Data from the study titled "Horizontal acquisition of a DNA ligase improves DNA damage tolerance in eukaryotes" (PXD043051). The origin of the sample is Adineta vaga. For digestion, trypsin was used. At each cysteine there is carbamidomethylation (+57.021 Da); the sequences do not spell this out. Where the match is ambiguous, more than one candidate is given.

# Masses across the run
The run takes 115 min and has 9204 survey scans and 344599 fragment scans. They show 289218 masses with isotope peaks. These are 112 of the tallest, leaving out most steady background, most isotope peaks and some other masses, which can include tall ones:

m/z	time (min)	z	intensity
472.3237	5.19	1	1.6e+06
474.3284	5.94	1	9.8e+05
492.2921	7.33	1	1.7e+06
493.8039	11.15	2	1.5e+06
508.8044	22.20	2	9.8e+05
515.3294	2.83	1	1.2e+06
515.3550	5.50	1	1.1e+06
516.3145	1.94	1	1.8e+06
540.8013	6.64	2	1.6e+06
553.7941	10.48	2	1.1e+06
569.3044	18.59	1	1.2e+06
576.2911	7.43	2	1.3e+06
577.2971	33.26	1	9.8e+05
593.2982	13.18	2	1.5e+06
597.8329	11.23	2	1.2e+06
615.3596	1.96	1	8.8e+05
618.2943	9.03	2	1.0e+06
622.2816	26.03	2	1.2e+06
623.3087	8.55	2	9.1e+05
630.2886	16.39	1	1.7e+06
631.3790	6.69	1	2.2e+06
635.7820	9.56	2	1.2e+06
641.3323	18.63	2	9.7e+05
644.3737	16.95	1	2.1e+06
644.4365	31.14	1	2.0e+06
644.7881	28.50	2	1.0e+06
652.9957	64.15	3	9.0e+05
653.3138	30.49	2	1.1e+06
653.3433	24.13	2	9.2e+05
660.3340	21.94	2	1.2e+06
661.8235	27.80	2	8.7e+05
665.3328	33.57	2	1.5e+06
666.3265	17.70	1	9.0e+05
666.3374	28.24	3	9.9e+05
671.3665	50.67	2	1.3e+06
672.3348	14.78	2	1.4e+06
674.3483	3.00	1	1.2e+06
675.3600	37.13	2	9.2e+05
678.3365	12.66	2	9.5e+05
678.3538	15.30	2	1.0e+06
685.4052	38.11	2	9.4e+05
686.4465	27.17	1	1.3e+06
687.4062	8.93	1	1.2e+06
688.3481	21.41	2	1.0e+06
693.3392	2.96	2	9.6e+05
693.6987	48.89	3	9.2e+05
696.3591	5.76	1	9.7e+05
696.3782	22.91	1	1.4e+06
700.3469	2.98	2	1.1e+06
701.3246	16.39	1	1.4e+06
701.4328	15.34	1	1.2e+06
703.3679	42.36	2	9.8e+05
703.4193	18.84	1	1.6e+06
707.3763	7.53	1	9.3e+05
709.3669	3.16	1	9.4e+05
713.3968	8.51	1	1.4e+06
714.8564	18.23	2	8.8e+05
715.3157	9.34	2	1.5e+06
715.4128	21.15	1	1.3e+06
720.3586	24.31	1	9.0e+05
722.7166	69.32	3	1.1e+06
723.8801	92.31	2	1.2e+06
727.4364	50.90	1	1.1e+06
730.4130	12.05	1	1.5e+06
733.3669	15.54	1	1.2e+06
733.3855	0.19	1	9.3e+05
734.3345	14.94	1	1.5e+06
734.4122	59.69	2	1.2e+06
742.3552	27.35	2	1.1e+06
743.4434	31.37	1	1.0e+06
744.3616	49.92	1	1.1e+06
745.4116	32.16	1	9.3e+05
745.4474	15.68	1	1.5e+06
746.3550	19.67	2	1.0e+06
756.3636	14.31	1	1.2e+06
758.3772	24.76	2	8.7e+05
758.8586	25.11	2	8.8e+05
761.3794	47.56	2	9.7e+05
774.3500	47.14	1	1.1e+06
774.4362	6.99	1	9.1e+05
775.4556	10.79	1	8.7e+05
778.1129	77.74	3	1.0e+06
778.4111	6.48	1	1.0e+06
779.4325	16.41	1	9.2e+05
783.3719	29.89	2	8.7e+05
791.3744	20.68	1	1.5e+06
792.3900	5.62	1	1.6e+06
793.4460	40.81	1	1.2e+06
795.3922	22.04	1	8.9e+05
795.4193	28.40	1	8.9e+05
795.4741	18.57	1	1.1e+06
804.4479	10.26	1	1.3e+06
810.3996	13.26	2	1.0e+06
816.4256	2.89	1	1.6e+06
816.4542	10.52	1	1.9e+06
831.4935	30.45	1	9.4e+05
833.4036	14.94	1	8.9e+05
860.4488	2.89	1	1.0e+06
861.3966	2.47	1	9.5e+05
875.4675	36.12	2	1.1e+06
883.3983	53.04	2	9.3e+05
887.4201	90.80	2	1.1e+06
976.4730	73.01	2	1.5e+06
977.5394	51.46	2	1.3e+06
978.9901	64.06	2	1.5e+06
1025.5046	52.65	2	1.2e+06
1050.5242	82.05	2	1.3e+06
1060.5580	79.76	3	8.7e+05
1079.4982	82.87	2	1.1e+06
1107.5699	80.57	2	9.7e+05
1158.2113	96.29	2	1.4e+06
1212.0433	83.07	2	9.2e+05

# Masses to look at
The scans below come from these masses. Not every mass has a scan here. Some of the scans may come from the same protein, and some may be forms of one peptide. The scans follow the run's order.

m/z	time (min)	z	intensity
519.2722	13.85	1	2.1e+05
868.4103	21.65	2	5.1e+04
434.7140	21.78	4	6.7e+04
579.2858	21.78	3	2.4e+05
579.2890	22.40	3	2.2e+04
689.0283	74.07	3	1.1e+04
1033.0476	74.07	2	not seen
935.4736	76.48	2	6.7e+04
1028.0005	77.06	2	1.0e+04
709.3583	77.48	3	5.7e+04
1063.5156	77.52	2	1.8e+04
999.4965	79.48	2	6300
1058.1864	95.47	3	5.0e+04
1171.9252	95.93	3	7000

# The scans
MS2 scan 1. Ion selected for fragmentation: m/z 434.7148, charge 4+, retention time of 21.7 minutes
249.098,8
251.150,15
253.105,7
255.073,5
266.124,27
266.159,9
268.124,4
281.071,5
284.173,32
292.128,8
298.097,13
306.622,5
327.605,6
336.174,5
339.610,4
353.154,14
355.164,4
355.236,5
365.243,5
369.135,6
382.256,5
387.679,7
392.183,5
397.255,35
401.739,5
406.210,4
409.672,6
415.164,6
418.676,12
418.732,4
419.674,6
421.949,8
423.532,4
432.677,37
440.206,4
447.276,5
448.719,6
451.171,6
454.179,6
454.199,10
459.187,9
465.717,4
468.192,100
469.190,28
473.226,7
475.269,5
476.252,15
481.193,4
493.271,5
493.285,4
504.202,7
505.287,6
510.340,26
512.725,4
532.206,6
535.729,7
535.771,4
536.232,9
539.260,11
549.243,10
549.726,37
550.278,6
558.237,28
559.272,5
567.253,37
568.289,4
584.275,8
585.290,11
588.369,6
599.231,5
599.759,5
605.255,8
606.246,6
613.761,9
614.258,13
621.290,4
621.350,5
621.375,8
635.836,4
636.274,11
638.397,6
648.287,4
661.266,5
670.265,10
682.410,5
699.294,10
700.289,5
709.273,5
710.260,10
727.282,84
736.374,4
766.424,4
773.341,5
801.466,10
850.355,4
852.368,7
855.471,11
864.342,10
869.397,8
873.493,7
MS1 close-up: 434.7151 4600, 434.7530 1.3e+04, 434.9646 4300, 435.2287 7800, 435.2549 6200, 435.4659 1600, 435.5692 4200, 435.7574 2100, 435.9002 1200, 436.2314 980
Peak annotations:
284.173 y2
397.255 y3
510.340 y4
638.397 y5
801.466 y6
505.287 y8++
585.290 y9++
266.124 b2
353.154 b3
468.192 b4
567.253 b5
727.282 b6
864.342 b7
432.677 b7++
549.726 b9++
613.761 b10++
266.159 y2-H2O
621.375 y5-NH3
855.471 y7-NH3
249.098 b2-NH3
549.243 b5-H2O
709.273 b6-H2O
710.260 b6-NH3
459.187 b8-H2O++
539.260 a5
251.150 internal LH
292.128 internal YQ
298.097 internal CH
355.236 internal QIL
369.135 internal CHA
476.252 internal AYQI
614.258 b10++ isotope
Interpretation: HQSDVCHAYQILHK, probability 99%
Source protein: Hemoglobinase (EDS130_LOCUS20008, A0A815B213, Adineta ricciae) (or a close relative)

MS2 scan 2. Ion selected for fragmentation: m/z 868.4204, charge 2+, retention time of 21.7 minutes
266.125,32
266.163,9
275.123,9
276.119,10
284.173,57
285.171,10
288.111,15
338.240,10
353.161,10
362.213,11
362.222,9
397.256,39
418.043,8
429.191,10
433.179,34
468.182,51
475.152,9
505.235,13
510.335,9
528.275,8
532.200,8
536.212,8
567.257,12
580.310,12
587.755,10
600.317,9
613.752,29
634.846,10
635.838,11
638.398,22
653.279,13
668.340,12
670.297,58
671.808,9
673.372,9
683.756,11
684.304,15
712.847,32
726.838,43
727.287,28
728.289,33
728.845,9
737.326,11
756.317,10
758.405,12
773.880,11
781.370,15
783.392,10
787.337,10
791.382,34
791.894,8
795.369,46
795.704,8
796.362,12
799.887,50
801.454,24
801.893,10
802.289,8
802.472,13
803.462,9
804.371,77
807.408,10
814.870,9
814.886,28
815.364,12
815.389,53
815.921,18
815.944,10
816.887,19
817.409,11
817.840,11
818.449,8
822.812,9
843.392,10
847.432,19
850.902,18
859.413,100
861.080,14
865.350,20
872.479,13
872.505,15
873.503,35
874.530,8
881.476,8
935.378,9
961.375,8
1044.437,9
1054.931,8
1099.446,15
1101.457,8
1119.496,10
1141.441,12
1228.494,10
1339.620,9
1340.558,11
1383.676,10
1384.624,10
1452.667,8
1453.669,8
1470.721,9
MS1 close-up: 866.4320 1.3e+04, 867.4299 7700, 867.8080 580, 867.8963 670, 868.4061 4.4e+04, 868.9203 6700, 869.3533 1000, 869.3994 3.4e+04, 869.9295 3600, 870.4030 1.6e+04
Same neutral mass as scan 1, at another charge and at about the same time. Shared peaks include scan 1's b5, b6, b10++, y2, y3, y4, y5 and y6.
Peak annotations:
284.173 y2
397.256 y3
510.335 y4
638.398 y5
801.454 y6
872.505 y7
1383.676 y11
1470.721 y12
799.887 y13++
266.125 b2
353.161 b3
468.182 b4
567.257 b5
727.287 b6
935.378 b8
613.752 b10++
670.297 b11++
1452.667 b12
726.838 b12++
795.369 b13++
266.163 y2-H2O
1453.669 y12-NH3
791.382 y13-NH3++
859.413 p-H2O++
532.200 internal CHAY
Interpretation: HQSDVCHAYQILHK, probability 99%
Source protein: Hemoglobinase (EDS130_LOCUS20008, A0A815B213, Adineta ricciae) (or a close relative)

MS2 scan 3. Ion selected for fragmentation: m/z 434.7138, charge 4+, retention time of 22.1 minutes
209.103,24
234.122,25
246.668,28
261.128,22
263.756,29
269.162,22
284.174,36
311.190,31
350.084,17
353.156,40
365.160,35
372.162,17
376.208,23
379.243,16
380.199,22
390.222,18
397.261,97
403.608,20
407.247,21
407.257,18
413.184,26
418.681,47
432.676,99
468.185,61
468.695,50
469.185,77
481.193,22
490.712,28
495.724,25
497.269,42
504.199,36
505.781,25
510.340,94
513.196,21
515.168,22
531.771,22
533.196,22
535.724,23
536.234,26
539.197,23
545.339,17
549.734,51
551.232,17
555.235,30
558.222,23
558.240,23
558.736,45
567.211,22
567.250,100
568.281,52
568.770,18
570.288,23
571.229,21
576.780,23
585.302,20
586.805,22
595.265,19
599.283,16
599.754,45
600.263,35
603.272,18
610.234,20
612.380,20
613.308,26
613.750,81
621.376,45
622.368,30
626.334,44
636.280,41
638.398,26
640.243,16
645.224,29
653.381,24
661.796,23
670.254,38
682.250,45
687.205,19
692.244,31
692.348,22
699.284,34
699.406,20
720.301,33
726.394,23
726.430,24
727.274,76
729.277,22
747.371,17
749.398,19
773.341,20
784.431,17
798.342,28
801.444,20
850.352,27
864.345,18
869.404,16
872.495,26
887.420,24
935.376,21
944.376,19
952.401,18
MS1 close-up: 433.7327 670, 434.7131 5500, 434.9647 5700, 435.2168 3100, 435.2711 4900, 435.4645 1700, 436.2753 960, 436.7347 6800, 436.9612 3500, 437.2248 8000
The same neutral mass as scan 2, at another charge and at about the same time. Shared peaks include that scan's b6, b8, b10++, y2, y3, y4, y5 and y7.
Peak annotations:
284.174 y2
397.261 y3
510.340 y4
638.398 y5
872.495 y7
585.302 y9++
692.348 y11++
353.156 b3
468.185 b4
567.250 b5
727.274 b6
864.345 b7
432.676 b7++
935.376 b8
549.734 b9++
613.750 b10++
379.243 y3-H2O
621.376 y5-NH3
311.190 y5-NH3++
784.431 y6-NH3
576.780 y9-NH3++
699.284 a6
Interpretation: HQSDVCHAYQILHK, probability 99%
Source protein: Hemoglobinase (EDS130_LOCUS20008, A0A815B213, Adineta ricciae) (or a close relative)

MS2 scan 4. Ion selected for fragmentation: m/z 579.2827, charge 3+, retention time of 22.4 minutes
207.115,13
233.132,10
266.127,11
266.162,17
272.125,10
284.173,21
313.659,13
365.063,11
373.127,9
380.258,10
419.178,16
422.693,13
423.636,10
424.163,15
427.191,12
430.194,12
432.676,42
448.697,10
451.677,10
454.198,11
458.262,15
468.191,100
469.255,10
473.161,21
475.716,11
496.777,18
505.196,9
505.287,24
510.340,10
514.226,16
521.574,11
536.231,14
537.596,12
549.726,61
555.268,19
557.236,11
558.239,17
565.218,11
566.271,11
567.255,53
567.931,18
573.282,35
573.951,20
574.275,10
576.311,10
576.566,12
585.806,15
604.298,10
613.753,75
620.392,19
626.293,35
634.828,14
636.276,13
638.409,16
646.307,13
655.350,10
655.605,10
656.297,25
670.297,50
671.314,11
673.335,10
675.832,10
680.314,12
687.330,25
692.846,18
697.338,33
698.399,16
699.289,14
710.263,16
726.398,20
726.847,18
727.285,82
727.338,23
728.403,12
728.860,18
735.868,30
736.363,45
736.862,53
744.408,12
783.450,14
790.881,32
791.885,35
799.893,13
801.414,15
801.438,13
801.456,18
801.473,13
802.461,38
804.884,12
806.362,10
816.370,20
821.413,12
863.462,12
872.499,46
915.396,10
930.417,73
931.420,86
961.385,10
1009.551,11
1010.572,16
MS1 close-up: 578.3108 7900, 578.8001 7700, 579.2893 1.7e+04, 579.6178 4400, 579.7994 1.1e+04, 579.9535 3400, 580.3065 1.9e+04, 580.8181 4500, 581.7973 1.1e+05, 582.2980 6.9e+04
The same neutral mass as scan 2, in a different charge state. Recurring here: scan 2's b11++, b12++, y2, y4, y5, y6, y7 and y13++.
Peak annotations:
284.173 y2
510.340 y4
638.409 y5
801.456 y6
872.499 y7
1009.551 y8
505.287 y8++
634.828 y10++
735.868 y12++
799.893 y13++
266.127 b2
468.191 b4
567.255 b5
727.285 b6
432.676 b7++
549.726 b9++
613.753 b10++
670.297 b11++
726.847 b12++
266.162 y2-H2O
496.777 y8-NH3++
727.338 y12-NH3++
790.881 y13-H2O++
710.263 b6-NH3
424.163 b7-NH3++
699.289 a6
573.282 p-H2O+++
430.194 internal QSDV
736.363 y12++ isotope
736.862 y12++ 2nd isotope
Interpretation: HQSDVCHAYQILHK, probability 99%
Source protein: Hemoglobinase (EDS130_LOCUS20008, A0A815B213, Adineta ricciae) (or a close relative)
Likely also present: LINENDPDVK (2+), giving y4 458.262, y6 687.330, y7 816.370, y8 930.417

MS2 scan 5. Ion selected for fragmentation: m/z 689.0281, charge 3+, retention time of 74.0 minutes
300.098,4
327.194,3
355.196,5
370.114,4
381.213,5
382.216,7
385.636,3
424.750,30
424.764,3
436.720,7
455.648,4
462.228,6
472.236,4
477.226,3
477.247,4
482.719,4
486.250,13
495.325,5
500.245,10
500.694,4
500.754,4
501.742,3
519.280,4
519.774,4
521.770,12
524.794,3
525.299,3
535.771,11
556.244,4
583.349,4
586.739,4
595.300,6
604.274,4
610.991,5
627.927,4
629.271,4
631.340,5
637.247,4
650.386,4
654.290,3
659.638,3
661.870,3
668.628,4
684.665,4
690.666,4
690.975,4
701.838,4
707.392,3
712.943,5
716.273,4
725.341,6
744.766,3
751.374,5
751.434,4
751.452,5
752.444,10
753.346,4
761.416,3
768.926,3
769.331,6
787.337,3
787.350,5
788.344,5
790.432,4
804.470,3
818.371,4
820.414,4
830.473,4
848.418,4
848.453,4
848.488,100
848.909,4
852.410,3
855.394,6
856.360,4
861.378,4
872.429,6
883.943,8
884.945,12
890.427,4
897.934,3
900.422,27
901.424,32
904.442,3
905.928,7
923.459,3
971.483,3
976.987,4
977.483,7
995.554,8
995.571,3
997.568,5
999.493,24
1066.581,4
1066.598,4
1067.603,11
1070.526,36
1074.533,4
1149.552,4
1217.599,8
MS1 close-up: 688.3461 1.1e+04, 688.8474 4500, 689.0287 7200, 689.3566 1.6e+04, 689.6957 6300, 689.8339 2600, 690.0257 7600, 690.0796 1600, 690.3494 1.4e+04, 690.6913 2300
Peak annotations:
381.213 y3
650.386 y6
751.434 y7
848.488 y8
424.750 y8++
995.554 y9
1066.598 y10
629.271 b6
787.337 b8
900.422 b9
999.493 b10
500.245 b10++
1070.526 b11
535.771 b11++
1217.599 b12
830.473 y8-H2O
524.794 y10-H2O++
769.331 b8-H2O
872.429 a9
355.196 internal PTGV
525.299 y10-H2O++ isotope
Interpretation: FTDHGATGLVAFPTGVLYAK, probability 90%
Source protein: a variant or close relative of Hemoglobinase (EDS130_LOCUS20008, A0A815B213, Adineta ricciae)

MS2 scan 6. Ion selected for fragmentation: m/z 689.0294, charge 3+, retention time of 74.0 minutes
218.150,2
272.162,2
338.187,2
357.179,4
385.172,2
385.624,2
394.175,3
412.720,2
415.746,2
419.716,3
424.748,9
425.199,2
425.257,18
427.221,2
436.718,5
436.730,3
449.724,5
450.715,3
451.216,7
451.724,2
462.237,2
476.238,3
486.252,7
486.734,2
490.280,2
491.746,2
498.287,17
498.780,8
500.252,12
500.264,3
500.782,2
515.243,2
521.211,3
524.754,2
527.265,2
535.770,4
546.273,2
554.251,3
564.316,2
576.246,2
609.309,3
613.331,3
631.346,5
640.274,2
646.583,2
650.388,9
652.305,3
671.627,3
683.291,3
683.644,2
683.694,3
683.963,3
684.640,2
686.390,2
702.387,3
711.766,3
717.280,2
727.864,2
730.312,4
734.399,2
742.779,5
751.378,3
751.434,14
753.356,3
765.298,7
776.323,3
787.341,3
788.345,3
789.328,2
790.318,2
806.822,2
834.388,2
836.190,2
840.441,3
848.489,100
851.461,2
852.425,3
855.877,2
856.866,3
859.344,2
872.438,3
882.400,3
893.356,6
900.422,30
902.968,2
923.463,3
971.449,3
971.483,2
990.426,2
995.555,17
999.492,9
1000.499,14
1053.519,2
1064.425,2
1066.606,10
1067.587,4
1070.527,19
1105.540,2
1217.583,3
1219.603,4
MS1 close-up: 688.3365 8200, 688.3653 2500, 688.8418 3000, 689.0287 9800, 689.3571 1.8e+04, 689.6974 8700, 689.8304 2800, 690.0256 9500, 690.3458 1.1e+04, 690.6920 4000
Same precursor as scan 5 and at about the same time. The peaks in common include scan 5's b11++, b12, y6, y7, y8, y8++, y9 and y10.
Peak annotations:
218.150 y2
650.388 y6
751.434 y7
848.489 y8
424.748 y8++
995.555 y9
498.287 y9++
1066.606 y10
851.461 y17++
730.312 b7
787.341 b8
394.175 b8++
900.422 b9
450.715 b9++
999.492 b10
500.252 b10++
1070.527 b11
535.770 b11++
1217.583 b12
609.309 b12++
734.399 y7-NH3
415.746 y8-H2O++
385.172 b8-H2O++
882.400 b9-H2O
727.864 b15-H2O++
272.162 internal TGL
631.346 internal PTGVLY
788.345 b8 isotope
Interpretation: FTDHGATGLVAFPTGVLYAK, probability 99%
Source protein: a variant or close relative of Hemoglobinase (EDS130_LOCUS20008, A0A815B213, Adineta ricciae)

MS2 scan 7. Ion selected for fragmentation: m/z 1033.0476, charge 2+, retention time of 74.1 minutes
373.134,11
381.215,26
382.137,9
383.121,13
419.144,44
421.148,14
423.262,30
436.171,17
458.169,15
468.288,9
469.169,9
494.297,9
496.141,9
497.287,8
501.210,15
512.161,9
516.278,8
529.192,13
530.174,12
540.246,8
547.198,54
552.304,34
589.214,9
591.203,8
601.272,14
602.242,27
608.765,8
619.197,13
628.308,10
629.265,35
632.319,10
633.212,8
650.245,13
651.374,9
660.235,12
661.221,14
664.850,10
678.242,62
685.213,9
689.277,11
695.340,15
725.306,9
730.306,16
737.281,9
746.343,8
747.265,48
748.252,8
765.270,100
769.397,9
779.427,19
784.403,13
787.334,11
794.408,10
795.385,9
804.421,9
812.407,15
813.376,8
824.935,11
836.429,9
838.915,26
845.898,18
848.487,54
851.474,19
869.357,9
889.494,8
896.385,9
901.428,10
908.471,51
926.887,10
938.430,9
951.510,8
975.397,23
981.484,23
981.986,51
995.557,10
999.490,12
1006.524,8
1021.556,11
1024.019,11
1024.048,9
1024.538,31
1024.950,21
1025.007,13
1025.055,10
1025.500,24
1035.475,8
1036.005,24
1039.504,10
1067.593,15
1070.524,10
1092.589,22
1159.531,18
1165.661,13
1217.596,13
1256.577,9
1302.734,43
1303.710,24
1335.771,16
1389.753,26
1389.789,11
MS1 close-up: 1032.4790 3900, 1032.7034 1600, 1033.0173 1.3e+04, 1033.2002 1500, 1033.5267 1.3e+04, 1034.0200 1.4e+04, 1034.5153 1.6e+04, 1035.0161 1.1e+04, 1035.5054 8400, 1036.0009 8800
Same neutral mass as scan 6, in a different charge state and at about the same time. Recurring here: that scan's b7, b8, b10, b11, b12, y8, y9 and y17++.
Peak annotations:
381.215 y3
494.297 y4
848.487 y8
995.557 y9
1165.661 y11
1335.771 y13
851.474 y17++
501.210 b4
629.265 b6
730.306 b7
787.334 b8
999.490 b10
1070.524 b11
1217.596 b12
981.484 b10-H2O
601.272 a6
1024.048 p-H2O++
1024.538 p-NH3++
Interpretation: FTDHGATGLVAFPTGVLYAK, probability 99%
Source protein: a variant or close relative of Hemoglobinase (EDS130_LOCUS20008, A0A815B213, Adineta ricciae)

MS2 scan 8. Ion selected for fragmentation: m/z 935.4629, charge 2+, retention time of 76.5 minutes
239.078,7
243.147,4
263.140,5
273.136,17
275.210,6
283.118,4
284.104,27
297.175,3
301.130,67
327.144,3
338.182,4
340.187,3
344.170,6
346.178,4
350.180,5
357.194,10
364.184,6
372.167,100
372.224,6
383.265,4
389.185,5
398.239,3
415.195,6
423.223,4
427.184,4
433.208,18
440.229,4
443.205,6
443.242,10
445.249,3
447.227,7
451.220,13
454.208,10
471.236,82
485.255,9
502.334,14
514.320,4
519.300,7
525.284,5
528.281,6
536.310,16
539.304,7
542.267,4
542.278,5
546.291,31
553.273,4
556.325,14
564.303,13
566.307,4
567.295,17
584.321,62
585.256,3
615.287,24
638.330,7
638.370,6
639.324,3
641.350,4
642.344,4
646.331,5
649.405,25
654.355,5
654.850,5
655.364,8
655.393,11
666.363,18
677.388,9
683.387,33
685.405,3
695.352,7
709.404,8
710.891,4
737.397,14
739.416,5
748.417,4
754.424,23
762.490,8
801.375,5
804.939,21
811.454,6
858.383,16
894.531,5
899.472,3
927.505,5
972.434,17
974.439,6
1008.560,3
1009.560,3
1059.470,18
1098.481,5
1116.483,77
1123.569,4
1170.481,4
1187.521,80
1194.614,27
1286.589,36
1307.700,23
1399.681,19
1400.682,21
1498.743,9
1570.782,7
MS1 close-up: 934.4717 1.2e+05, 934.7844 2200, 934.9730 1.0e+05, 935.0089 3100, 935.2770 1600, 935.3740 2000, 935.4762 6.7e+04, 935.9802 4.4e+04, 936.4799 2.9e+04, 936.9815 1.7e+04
Peak annotations:
338.182 y2
615.287 y4
801.375 y5
858.383 y6
972.434 y7
1059.470 y8
1116.483 y9
1187.521 y10
1286.589 y11
1399.681 y12
1498.743 y13
301.130 b2
372.167 b3
471.236 b4
584.321 b5
683.387 b6
754.424 b7
811.454 b8
1098.481 y9-H2O
1170.481 y10-NH3
585.256 y10-H2O++
283.118 b2-H2O
284.104 b2-NH3
454.208 b4-NH3
566.307 b5-H2O
567.295 b5-NH3
666.363 b6-NH3
737.397 b7-NH3
1400.682 b13-H2O
273.136 a2
344.170 a3
443.242 a4
556.325 a5
655.393 a6
357.194 internal WAV
383.265 internal AVLV
Interpretation: NWAVLVAGSNGWYNYR, probability 99%
Source protein: Hemoglobinase (EDS130_LOCUS20008, A0A815B213, Adineta ricciae) (or a close relative)

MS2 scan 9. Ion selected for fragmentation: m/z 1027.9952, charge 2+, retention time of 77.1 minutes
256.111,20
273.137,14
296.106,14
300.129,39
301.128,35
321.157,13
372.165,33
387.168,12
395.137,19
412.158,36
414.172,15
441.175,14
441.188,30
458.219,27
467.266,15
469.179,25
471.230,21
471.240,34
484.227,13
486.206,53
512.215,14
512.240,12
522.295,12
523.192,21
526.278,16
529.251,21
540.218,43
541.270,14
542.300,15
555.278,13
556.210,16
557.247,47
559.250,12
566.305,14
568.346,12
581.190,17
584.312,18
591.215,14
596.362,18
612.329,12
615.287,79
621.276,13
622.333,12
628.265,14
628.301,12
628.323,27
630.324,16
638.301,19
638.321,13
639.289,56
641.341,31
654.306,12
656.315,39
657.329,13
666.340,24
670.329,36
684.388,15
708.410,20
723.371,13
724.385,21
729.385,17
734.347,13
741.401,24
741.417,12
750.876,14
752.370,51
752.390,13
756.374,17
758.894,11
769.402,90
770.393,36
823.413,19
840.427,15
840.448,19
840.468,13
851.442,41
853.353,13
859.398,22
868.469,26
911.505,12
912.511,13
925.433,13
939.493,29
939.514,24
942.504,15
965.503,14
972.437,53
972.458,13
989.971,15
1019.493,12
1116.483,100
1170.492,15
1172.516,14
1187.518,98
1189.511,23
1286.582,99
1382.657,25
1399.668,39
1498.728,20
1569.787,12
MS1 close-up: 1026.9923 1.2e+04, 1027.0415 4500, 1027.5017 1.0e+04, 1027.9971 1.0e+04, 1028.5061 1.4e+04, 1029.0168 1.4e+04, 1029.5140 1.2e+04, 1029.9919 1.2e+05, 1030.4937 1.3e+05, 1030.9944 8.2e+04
Compared with scan 8, this peptide measures about 185.06 Da heavier. Recurring here: that scan's y4, y7, y9, y10, y11, y12 and y13. Moved by the same mass: that scan's b2 to 486.206 (b4 here), b4 to 656.315 (b6 here), b5 to 769.402 (b7 here), b6 to 868.469 (b8 here).
Peak annotations:
615.287 y4
972.437 y7
1116.483 y9
1187.518 y10
1286.582 y11
1399.668 y12
1498.728 y13
1569.787 y14
300.129 b3
486.206 b4
557.247 b5
656.315 b6
769.402 b7
868.469 b8
939.514 b9
321.157 y2-NH3
1170.492 y10-NH3
1382.657 y12-NH3
469.179 b4-NH3
540.218 b5-NH3
638.301 b6-H2O
639.289 b6-NH3
752.370 b7-NH3
851.442 b8-NH3
529.251 a5
628.323 a6
741.401 a7
840.468 a8
911.505 a9
1019.493 p-NH3++
301.128 internal NW
372.165 internal NWA
441.175 internal YNY
912.511 a9 isotope
Interpretation: GQNWAVLVAGSNGWYNYR, probability 99%
Source protein: Hemoglobinase (EDS130_LOCUS20008, A0A815B213, Adineta ricciae) (or a close relative)

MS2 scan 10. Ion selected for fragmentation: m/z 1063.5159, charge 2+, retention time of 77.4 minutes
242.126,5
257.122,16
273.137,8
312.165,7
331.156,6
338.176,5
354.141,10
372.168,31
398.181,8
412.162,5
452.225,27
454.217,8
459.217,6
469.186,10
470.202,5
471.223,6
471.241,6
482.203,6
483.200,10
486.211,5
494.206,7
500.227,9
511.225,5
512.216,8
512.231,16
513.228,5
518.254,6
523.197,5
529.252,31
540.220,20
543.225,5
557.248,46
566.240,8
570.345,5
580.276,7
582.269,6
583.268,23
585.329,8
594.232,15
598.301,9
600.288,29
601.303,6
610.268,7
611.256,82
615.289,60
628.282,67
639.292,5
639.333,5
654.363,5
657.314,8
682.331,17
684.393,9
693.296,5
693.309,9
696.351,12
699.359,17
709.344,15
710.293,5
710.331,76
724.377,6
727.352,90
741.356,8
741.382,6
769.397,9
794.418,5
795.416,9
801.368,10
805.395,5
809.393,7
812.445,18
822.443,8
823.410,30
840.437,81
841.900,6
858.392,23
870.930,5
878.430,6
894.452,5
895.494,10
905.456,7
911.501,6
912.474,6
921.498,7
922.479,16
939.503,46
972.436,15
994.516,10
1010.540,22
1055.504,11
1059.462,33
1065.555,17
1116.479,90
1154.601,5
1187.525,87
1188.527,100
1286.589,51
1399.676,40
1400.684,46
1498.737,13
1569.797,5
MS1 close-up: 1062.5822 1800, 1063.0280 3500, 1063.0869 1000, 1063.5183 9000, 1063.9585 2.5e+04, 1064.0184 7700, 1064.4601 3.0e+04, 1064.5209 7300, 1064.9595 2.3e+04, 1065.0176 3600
Relative to scan 9, this peptide measures about 71.04 Da heavier. The peaks in common include scan 9's y4, y7, y9, y10, y11, y12, y13 and y14. Shifted by that mass: that scan's b4 to 557.248 (b5 here), b5 to 628.282 (b6 here), b6 to 727.352 (b7 here), b7 to 840.437 (b8 here), b8 to 939.503 (b9 here).
Peak annotations:
338.176 y2
452.225 y3
615.289 y4
801.368 y5
858.392 y6
972.436 y7
1059.462 y8
1116.479 y9
1187.525 y10
1286.589 y11
1399.676 y12
1498.737 y13
1569.797 y14
878.430 y15++
257.122 b3
557.248 b5
628.282 b6
727.352 b7
840.437 b8
939.503 b9
1010.540 b10
1154.601 b12
741.356 y13-NH3++
354.141 b4-NH3
540.220 b5-NH3
610.268 b6-H2O
611.256 b6-NH3
709.344 b7-H2O
710.331 b7-NH3
823.410 b8-NH3
921.498 b9-H2O
922.479 b9-NH3
529.252 a5
600.288 a6
699.359 a7
812.445 a8
372.168 internal NWA
486.211 internal GQNW
500.227 internal QNWA
1188.527 y10 isotope
1400.684 y12 isotope
Interpretation: AGQNWAVLVAGSNGWYNYR, probability 99%
Source protein: Hemoglobinase (EDS130_LOCUS20008, A0A815B213, Adineta ricciae) (or a close relative)

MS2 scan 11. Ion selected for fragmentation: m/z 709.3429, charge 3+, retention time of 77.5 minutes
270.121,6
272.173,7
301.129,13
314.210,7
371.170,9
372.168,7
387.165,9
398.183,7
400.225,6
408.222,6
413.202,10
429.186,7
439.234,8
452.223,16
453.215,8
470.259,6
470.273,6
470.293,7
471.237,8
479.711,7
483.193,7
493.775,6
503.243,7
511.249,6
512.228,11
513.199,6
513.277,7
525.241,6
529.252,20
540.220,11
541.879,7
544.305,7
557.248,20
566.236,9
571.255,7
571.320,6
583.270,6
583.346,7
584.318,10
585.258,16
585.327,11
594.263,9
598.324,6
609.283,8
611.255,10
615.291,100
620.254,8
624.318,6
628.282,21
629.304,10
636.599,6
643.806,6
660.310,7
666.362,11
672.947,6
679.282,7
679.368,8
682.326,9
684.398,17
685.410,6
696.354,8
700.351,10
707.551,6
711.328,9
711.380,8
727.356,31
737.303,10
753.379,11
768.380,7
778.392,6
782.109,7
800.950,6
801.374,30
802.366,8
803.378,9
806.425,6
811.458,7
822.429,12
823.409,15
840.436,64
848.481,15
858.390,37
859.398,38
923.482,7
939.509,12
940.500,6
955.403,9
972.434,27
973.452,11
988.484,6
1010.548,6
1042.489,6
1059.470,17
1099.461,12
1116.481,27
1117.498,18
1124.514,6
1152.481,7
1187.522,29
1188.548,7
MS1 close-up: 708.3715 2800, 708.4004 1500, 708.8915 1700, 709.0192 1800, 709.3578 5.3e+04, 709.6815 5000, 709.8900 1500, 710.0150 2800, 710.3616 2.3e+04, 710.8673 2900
The same neutral mass as scan 10, at another charge and at about the same time. Shared peaks include that scan's y3, y4, y5, y6, y7, y8, y9 and y10.
Peak annotations:
452.223 y3
615.291 y4
801.374 y5
858.390 y6
972.434 y7
1059.470 y8
1116.481 y9
1187.522 y10
594.263 y10++
643.806 y11++
700.351 y12++
371.170 b4
557.248 b5
628.282 b6
727.356 b7
840.436 b8
939.509 b9
1010.548 b10
955.403 y7-NH3
1099.461 y9-NH3
585.258 y10-H2O++
540.220 b5-NH3
611.255 b6-NH3
822.429 b8-H2O
823.409 b8-NH3
529.252 a5
301.129 internal NW
372.168 internal NWA
429.186 internal QNW
471.237 internal NWAV
859.398 y6 isotope
Interpretation: AGQNWAVLVAGSNGWYNYR, probability 99%
Source protein: Hemoglobinase (EDS130_LOCUS20008, A0A815B213, Adineta ricciae) (or a close relative)

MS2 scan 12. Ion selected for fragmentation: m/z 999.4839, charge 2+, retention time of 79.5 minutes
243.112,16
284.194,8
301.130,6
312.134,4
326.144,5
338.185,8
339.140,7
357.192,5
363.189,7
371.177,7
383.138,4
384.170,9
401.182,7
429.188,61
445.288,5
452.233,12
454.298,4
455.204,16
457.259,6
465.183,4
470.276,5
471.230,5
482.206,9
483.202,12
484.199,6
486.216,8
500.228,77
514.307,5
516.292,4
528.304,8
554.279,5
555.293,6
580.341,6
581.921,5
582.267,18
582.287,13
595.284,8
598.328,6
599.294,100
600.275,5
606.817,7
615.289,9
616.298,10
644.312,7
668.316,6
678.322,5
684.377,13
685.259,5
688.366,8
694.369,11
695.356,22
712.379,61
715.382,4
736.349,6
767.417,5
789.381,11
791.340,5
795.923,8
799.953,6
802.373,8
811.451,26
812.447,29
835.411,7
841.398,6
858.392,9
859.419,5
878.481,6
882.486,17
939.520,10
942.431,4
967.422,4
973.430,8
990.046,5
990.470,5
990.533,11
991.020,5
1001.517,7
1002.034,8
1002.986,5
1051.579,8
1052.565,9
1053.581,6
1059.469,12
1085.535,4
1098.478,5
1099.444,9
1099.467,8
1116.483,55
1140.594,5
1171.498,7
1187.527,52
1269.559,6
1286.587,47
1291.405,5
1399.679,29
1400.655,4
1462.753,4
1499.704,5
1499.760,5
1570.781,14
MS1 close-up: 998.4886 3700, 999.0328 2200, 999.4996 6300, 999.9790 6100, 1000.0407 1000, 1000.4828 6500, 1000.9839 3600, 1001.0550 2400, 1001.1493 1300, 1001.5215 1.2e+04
Relative to scan 9, this peptide measures about 57.02 Da lighter. Shared peaks include scan 9's y4, y9, y10, y11 and y12. Moved by the same mass: that scan's b3 to 243.112 (b2 here), b4 to 429.188 (b3 here), b5 to 500.228 (b4 here), b6 to 599.294 (b5 here), b7 to 712.379 (b6 here).
Peak annotations:
338.185 y2
452.233 y3
615.289 y4
858.392 y6
1059.469 y8
1116.483 y9
1187.527 y10
1286.587 y11
1399.679 y12
243.112 b2
429.188 b3
500.228 b4
599.294 b5
712.379 b6
811.451 b7
882.486 b8
939.520 b9
1140.594 b11
1098.478 y9-H2O
1099.467 y9-NH3
1269.559 y11-NH3
483.202 b4-NH3
582.267 b5-NH3
694.369 b6-H2O
695.356 b6-NH3
990.470 p-H2O++
301.130 internal NW
357.192 internal WAV
470.276 internal WAVL
Interpretation: QNWAVLVAGSNGWYNYR, probability 98%
Source protein: Hemoglobinase (EDS130_LOCUS20008, A0A815B213, Adineta ricciae) (or a close relative)

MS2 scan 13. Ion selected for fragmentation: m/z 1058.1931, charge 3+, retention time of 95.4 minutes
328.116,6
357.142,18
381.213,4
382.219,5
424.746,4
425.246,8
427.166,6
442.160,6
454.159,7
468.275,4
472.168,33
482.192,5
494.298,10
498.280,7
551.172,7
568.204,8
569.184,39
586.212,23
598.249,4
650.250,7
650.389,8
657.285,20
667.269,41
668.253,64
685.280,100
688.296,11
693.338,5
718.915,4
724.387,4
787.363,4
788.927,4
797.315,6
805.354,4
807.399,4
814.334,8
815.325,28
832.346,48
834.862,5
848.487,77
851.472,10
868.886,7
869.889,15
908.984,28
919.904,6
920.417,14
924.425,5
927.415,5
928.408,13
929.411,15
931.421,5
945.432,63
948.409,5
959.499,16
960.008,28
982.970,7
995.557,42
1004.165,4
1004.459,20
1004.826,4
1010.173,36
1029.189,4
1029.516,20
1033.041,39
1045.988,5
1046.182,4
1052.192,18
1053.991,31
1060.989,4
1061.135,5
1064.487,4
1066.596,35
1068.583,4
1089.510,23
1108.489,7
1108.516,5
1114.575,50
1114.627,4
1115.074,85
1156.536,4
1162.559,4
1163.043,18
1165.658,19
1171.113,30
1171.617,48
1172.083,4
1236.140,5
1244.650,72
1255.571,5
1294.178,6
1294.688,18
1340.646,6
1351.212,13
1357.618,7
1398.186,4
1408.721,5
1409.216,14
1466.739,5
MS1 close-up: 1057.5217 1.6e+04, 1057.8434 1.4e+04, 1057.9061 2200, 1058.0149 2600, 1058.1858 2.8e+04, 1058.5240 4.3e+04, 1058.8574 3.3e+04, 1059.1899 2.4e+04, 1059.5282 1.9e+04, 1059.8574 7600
Relative to scan 7, this peptide measures about 1107.48 Da heavier. The peaks in common include scan 7's y3, y4, y8, y9, y11 and y17++.
Peak annotations:
381.213 y3
494.298 y4
650.389 y6
848.487 y8
424.746 y8++
995.557 y9
498.280 y9++
1066.596 y10
1165.658 y11
718.915 y14++
851.472 y17++
908.984 y18++
959.499 y19++
1033.041 y20++
1114.575 y21++
1171.113 y22++
1244.650 y23++
1294.178 y24++
1351.212 y25++
1408.721 y26++
1010.173 y28+++
1029.189 y29+++
357.142 b4
472.168 b5
586.212 b6
685.280 b7
832.346 b8
945.432 b9
1108.489 b10
1255.571 b11
868.886 b16++
1004.459 b19++
1053.991 b20++
1089.510 b21++
1163.043 b22++
1236.140 y23-NH3++
454.159 b5-H2O
568.204 b6-H2O
569.184 b6-NH3
667.269 b7-H2O
668.253 b7-NH3
814.334 b8-H2O
815.325 b8-NH3
927.415 b9-H2O
928.408 b9-NH3
657.285 a7
1052.192 p-H2O+++
328.116 internal PDD
442.160 internal PDDN
688.296 internal PDDNVF
929.411 b9-NH3 isotope
960.008 y19++ isotope
1115.074 y21++ isotope
1171.617 y22++ isotope
1294.688 y24++ isotope
1409.216 y26++ isotope
Interpretation: SGPDDNVFIYFTDHGATGLVAFPTGVLYAK, probability 99%
Source protein: a variant or close relative of Hemoglobinase (EDS130_LOCUS20008, A0A815B213, Adineta ricciae)

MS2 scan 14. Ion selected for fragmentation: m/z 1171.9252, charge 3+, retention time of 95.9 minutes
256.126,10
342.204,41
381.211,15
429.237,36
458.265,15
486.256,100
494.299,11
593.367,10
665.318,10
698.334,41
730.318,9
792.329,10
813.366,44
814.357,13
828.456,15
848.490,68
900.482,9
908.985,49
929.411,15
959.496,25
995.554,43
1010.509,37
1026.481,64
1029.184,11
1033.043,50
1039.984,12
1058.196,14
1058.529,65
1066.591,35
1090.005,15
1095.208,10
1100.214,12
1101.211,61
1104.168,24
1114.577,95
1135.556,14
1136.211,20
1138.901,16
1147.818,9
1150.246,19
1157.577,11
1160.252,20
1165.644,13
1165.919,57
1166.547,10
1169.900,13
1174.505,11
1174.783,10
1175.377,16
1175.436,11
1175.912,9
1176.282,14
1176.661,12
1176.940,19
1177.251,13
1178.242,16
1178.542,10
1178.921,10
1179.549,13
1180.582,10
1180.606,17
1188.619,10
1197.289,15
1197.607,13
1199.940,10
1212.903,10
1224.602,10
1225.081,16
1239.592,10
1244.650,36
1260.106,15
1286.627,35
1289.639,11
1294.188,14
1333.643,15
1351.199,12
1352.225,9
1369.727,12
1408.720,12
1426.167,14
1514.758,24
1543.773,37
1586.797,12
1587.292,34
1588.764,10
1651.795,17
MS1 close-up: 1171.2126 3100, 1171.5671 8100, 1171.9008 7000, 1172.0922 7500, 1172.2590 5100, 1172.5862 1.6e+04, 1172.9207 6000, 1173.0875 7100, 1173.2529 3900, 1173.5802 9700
Against scan 13, this peptide measures about 341.20 Da heavier. Shared peaks include that scan's y18++, y19++, y20++, y21++, y23++, y24++, y25++ and y26++. Shifted by that mass, divided by the ion's charge: that scan's b4 to 698.334 (b7 here), b5 to 813.366 (b8 here), b7 to 1026.481 (b10 here), b9 to 1286.627 (b12 here), b20++ to 1224.602 (b23++ here).
Peak annotations:
381.211 y3
494.299 y4
593.367 y5
848.490 y8
995.554 y9
1066.591 y10
1165.644 y11
908.985 y18++
959.496 y19++
1033.043 y20++
1114.577 y21++
1244.650 y23++
1294.188 y24++
1351.199 y25++
1408.720 y26++
1514.758 y28++
1586.797 y30++
1058.196 y30+++
1101.211 y31+++
1138.901 y32+++
342.204 b3
429.237 b4
486.256 b5
698.334 b7
813.366 b8
1026.481 b10
1286.627 b12
1090.005 b20++
1224.602 b23++
1260.106 b24++
1333.643 b25++
900.482 y18-NH3++
1166.547 b22-NH3++
458.265 a5
1165.919 p-H2O+++
1587.292 y30++ isotope
Interpretation: VLESGPDDNVFIYFTDHGATGLVAFPTGVLYAK, probability 99%
Source protein: a variant or close relative of Hemoglobinase (EDS130_LOCUS20008, A0A815B213, Adineta ricciae)

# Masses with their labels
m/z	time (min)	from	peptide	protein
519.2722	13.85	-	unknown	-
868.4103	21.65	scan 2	HQSDVCHAYQILHK	Hemoglobinase (A0A815B213) (or a close relative)
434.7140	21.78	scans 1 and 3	HQSDVCHAYQILHK	Hemoglobinase (A0A815B213) (or a close relative)
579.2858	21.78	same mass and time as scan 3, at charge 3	HQSDVCHAYQILHK	Hemoglobinase (A0A815B213) (or a close relative)
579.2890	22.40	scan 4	HQSDVCHAYQILHK	Hemoglobinase (A0A815B213) (or a close relative)
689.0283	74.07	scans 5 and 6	FTDHGATGLVAFPTGVLYAK	a variant or close relative of Hemoglobinase (A0A815B213)
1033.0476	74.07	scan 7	FTDHGATGLVAFPTGVLYAK	a variant or close relative of Hemoglobinase (A0A815B213)
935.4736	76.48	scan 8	NWAVLVAGSNGWYNYR	Hemoglobinase (A0A815B213) (or a close relative)
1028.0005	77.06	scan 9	GQNWAVLVAGSNGWYNYR	Hemoglobinase (A0A815B213) (or a close relative)
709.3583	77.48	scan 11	AGQNWAVLVAGSNGWYNYR	Hemoglobinase (A0A815B213) (or a close relative)
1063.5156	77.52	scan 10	AGQNWAVLVAGSNGWYNYR	Hemoglobinase (A0A815B213) (or a close relative)
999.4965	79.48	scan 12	QNWAVLVAGSNGWYNYR	Hemoglobinase (A0A815B213) (or a close relative)
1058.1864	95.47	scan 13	SGPDDNVFIYFTDHGATGLVAFPTGVLYAK	a variant or close relative of Hemoglobinase (A0A815B213)
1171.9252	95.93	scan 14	VLESGPDDNVFIYFTDHGATGLVAFPTGVLYAK	a variant or close relative of Hemoglobinase (A0A815B213)

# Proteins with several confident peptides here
- Scans 1, 2, 3, 4, 5, 6, 7, 8, 9, 10, 11, 12, 13 and 14: 8 peptides of Hemoglobinase (EDS130_LOCUS20008, A0A815B213, Adineta ricciae) or of its close relatives.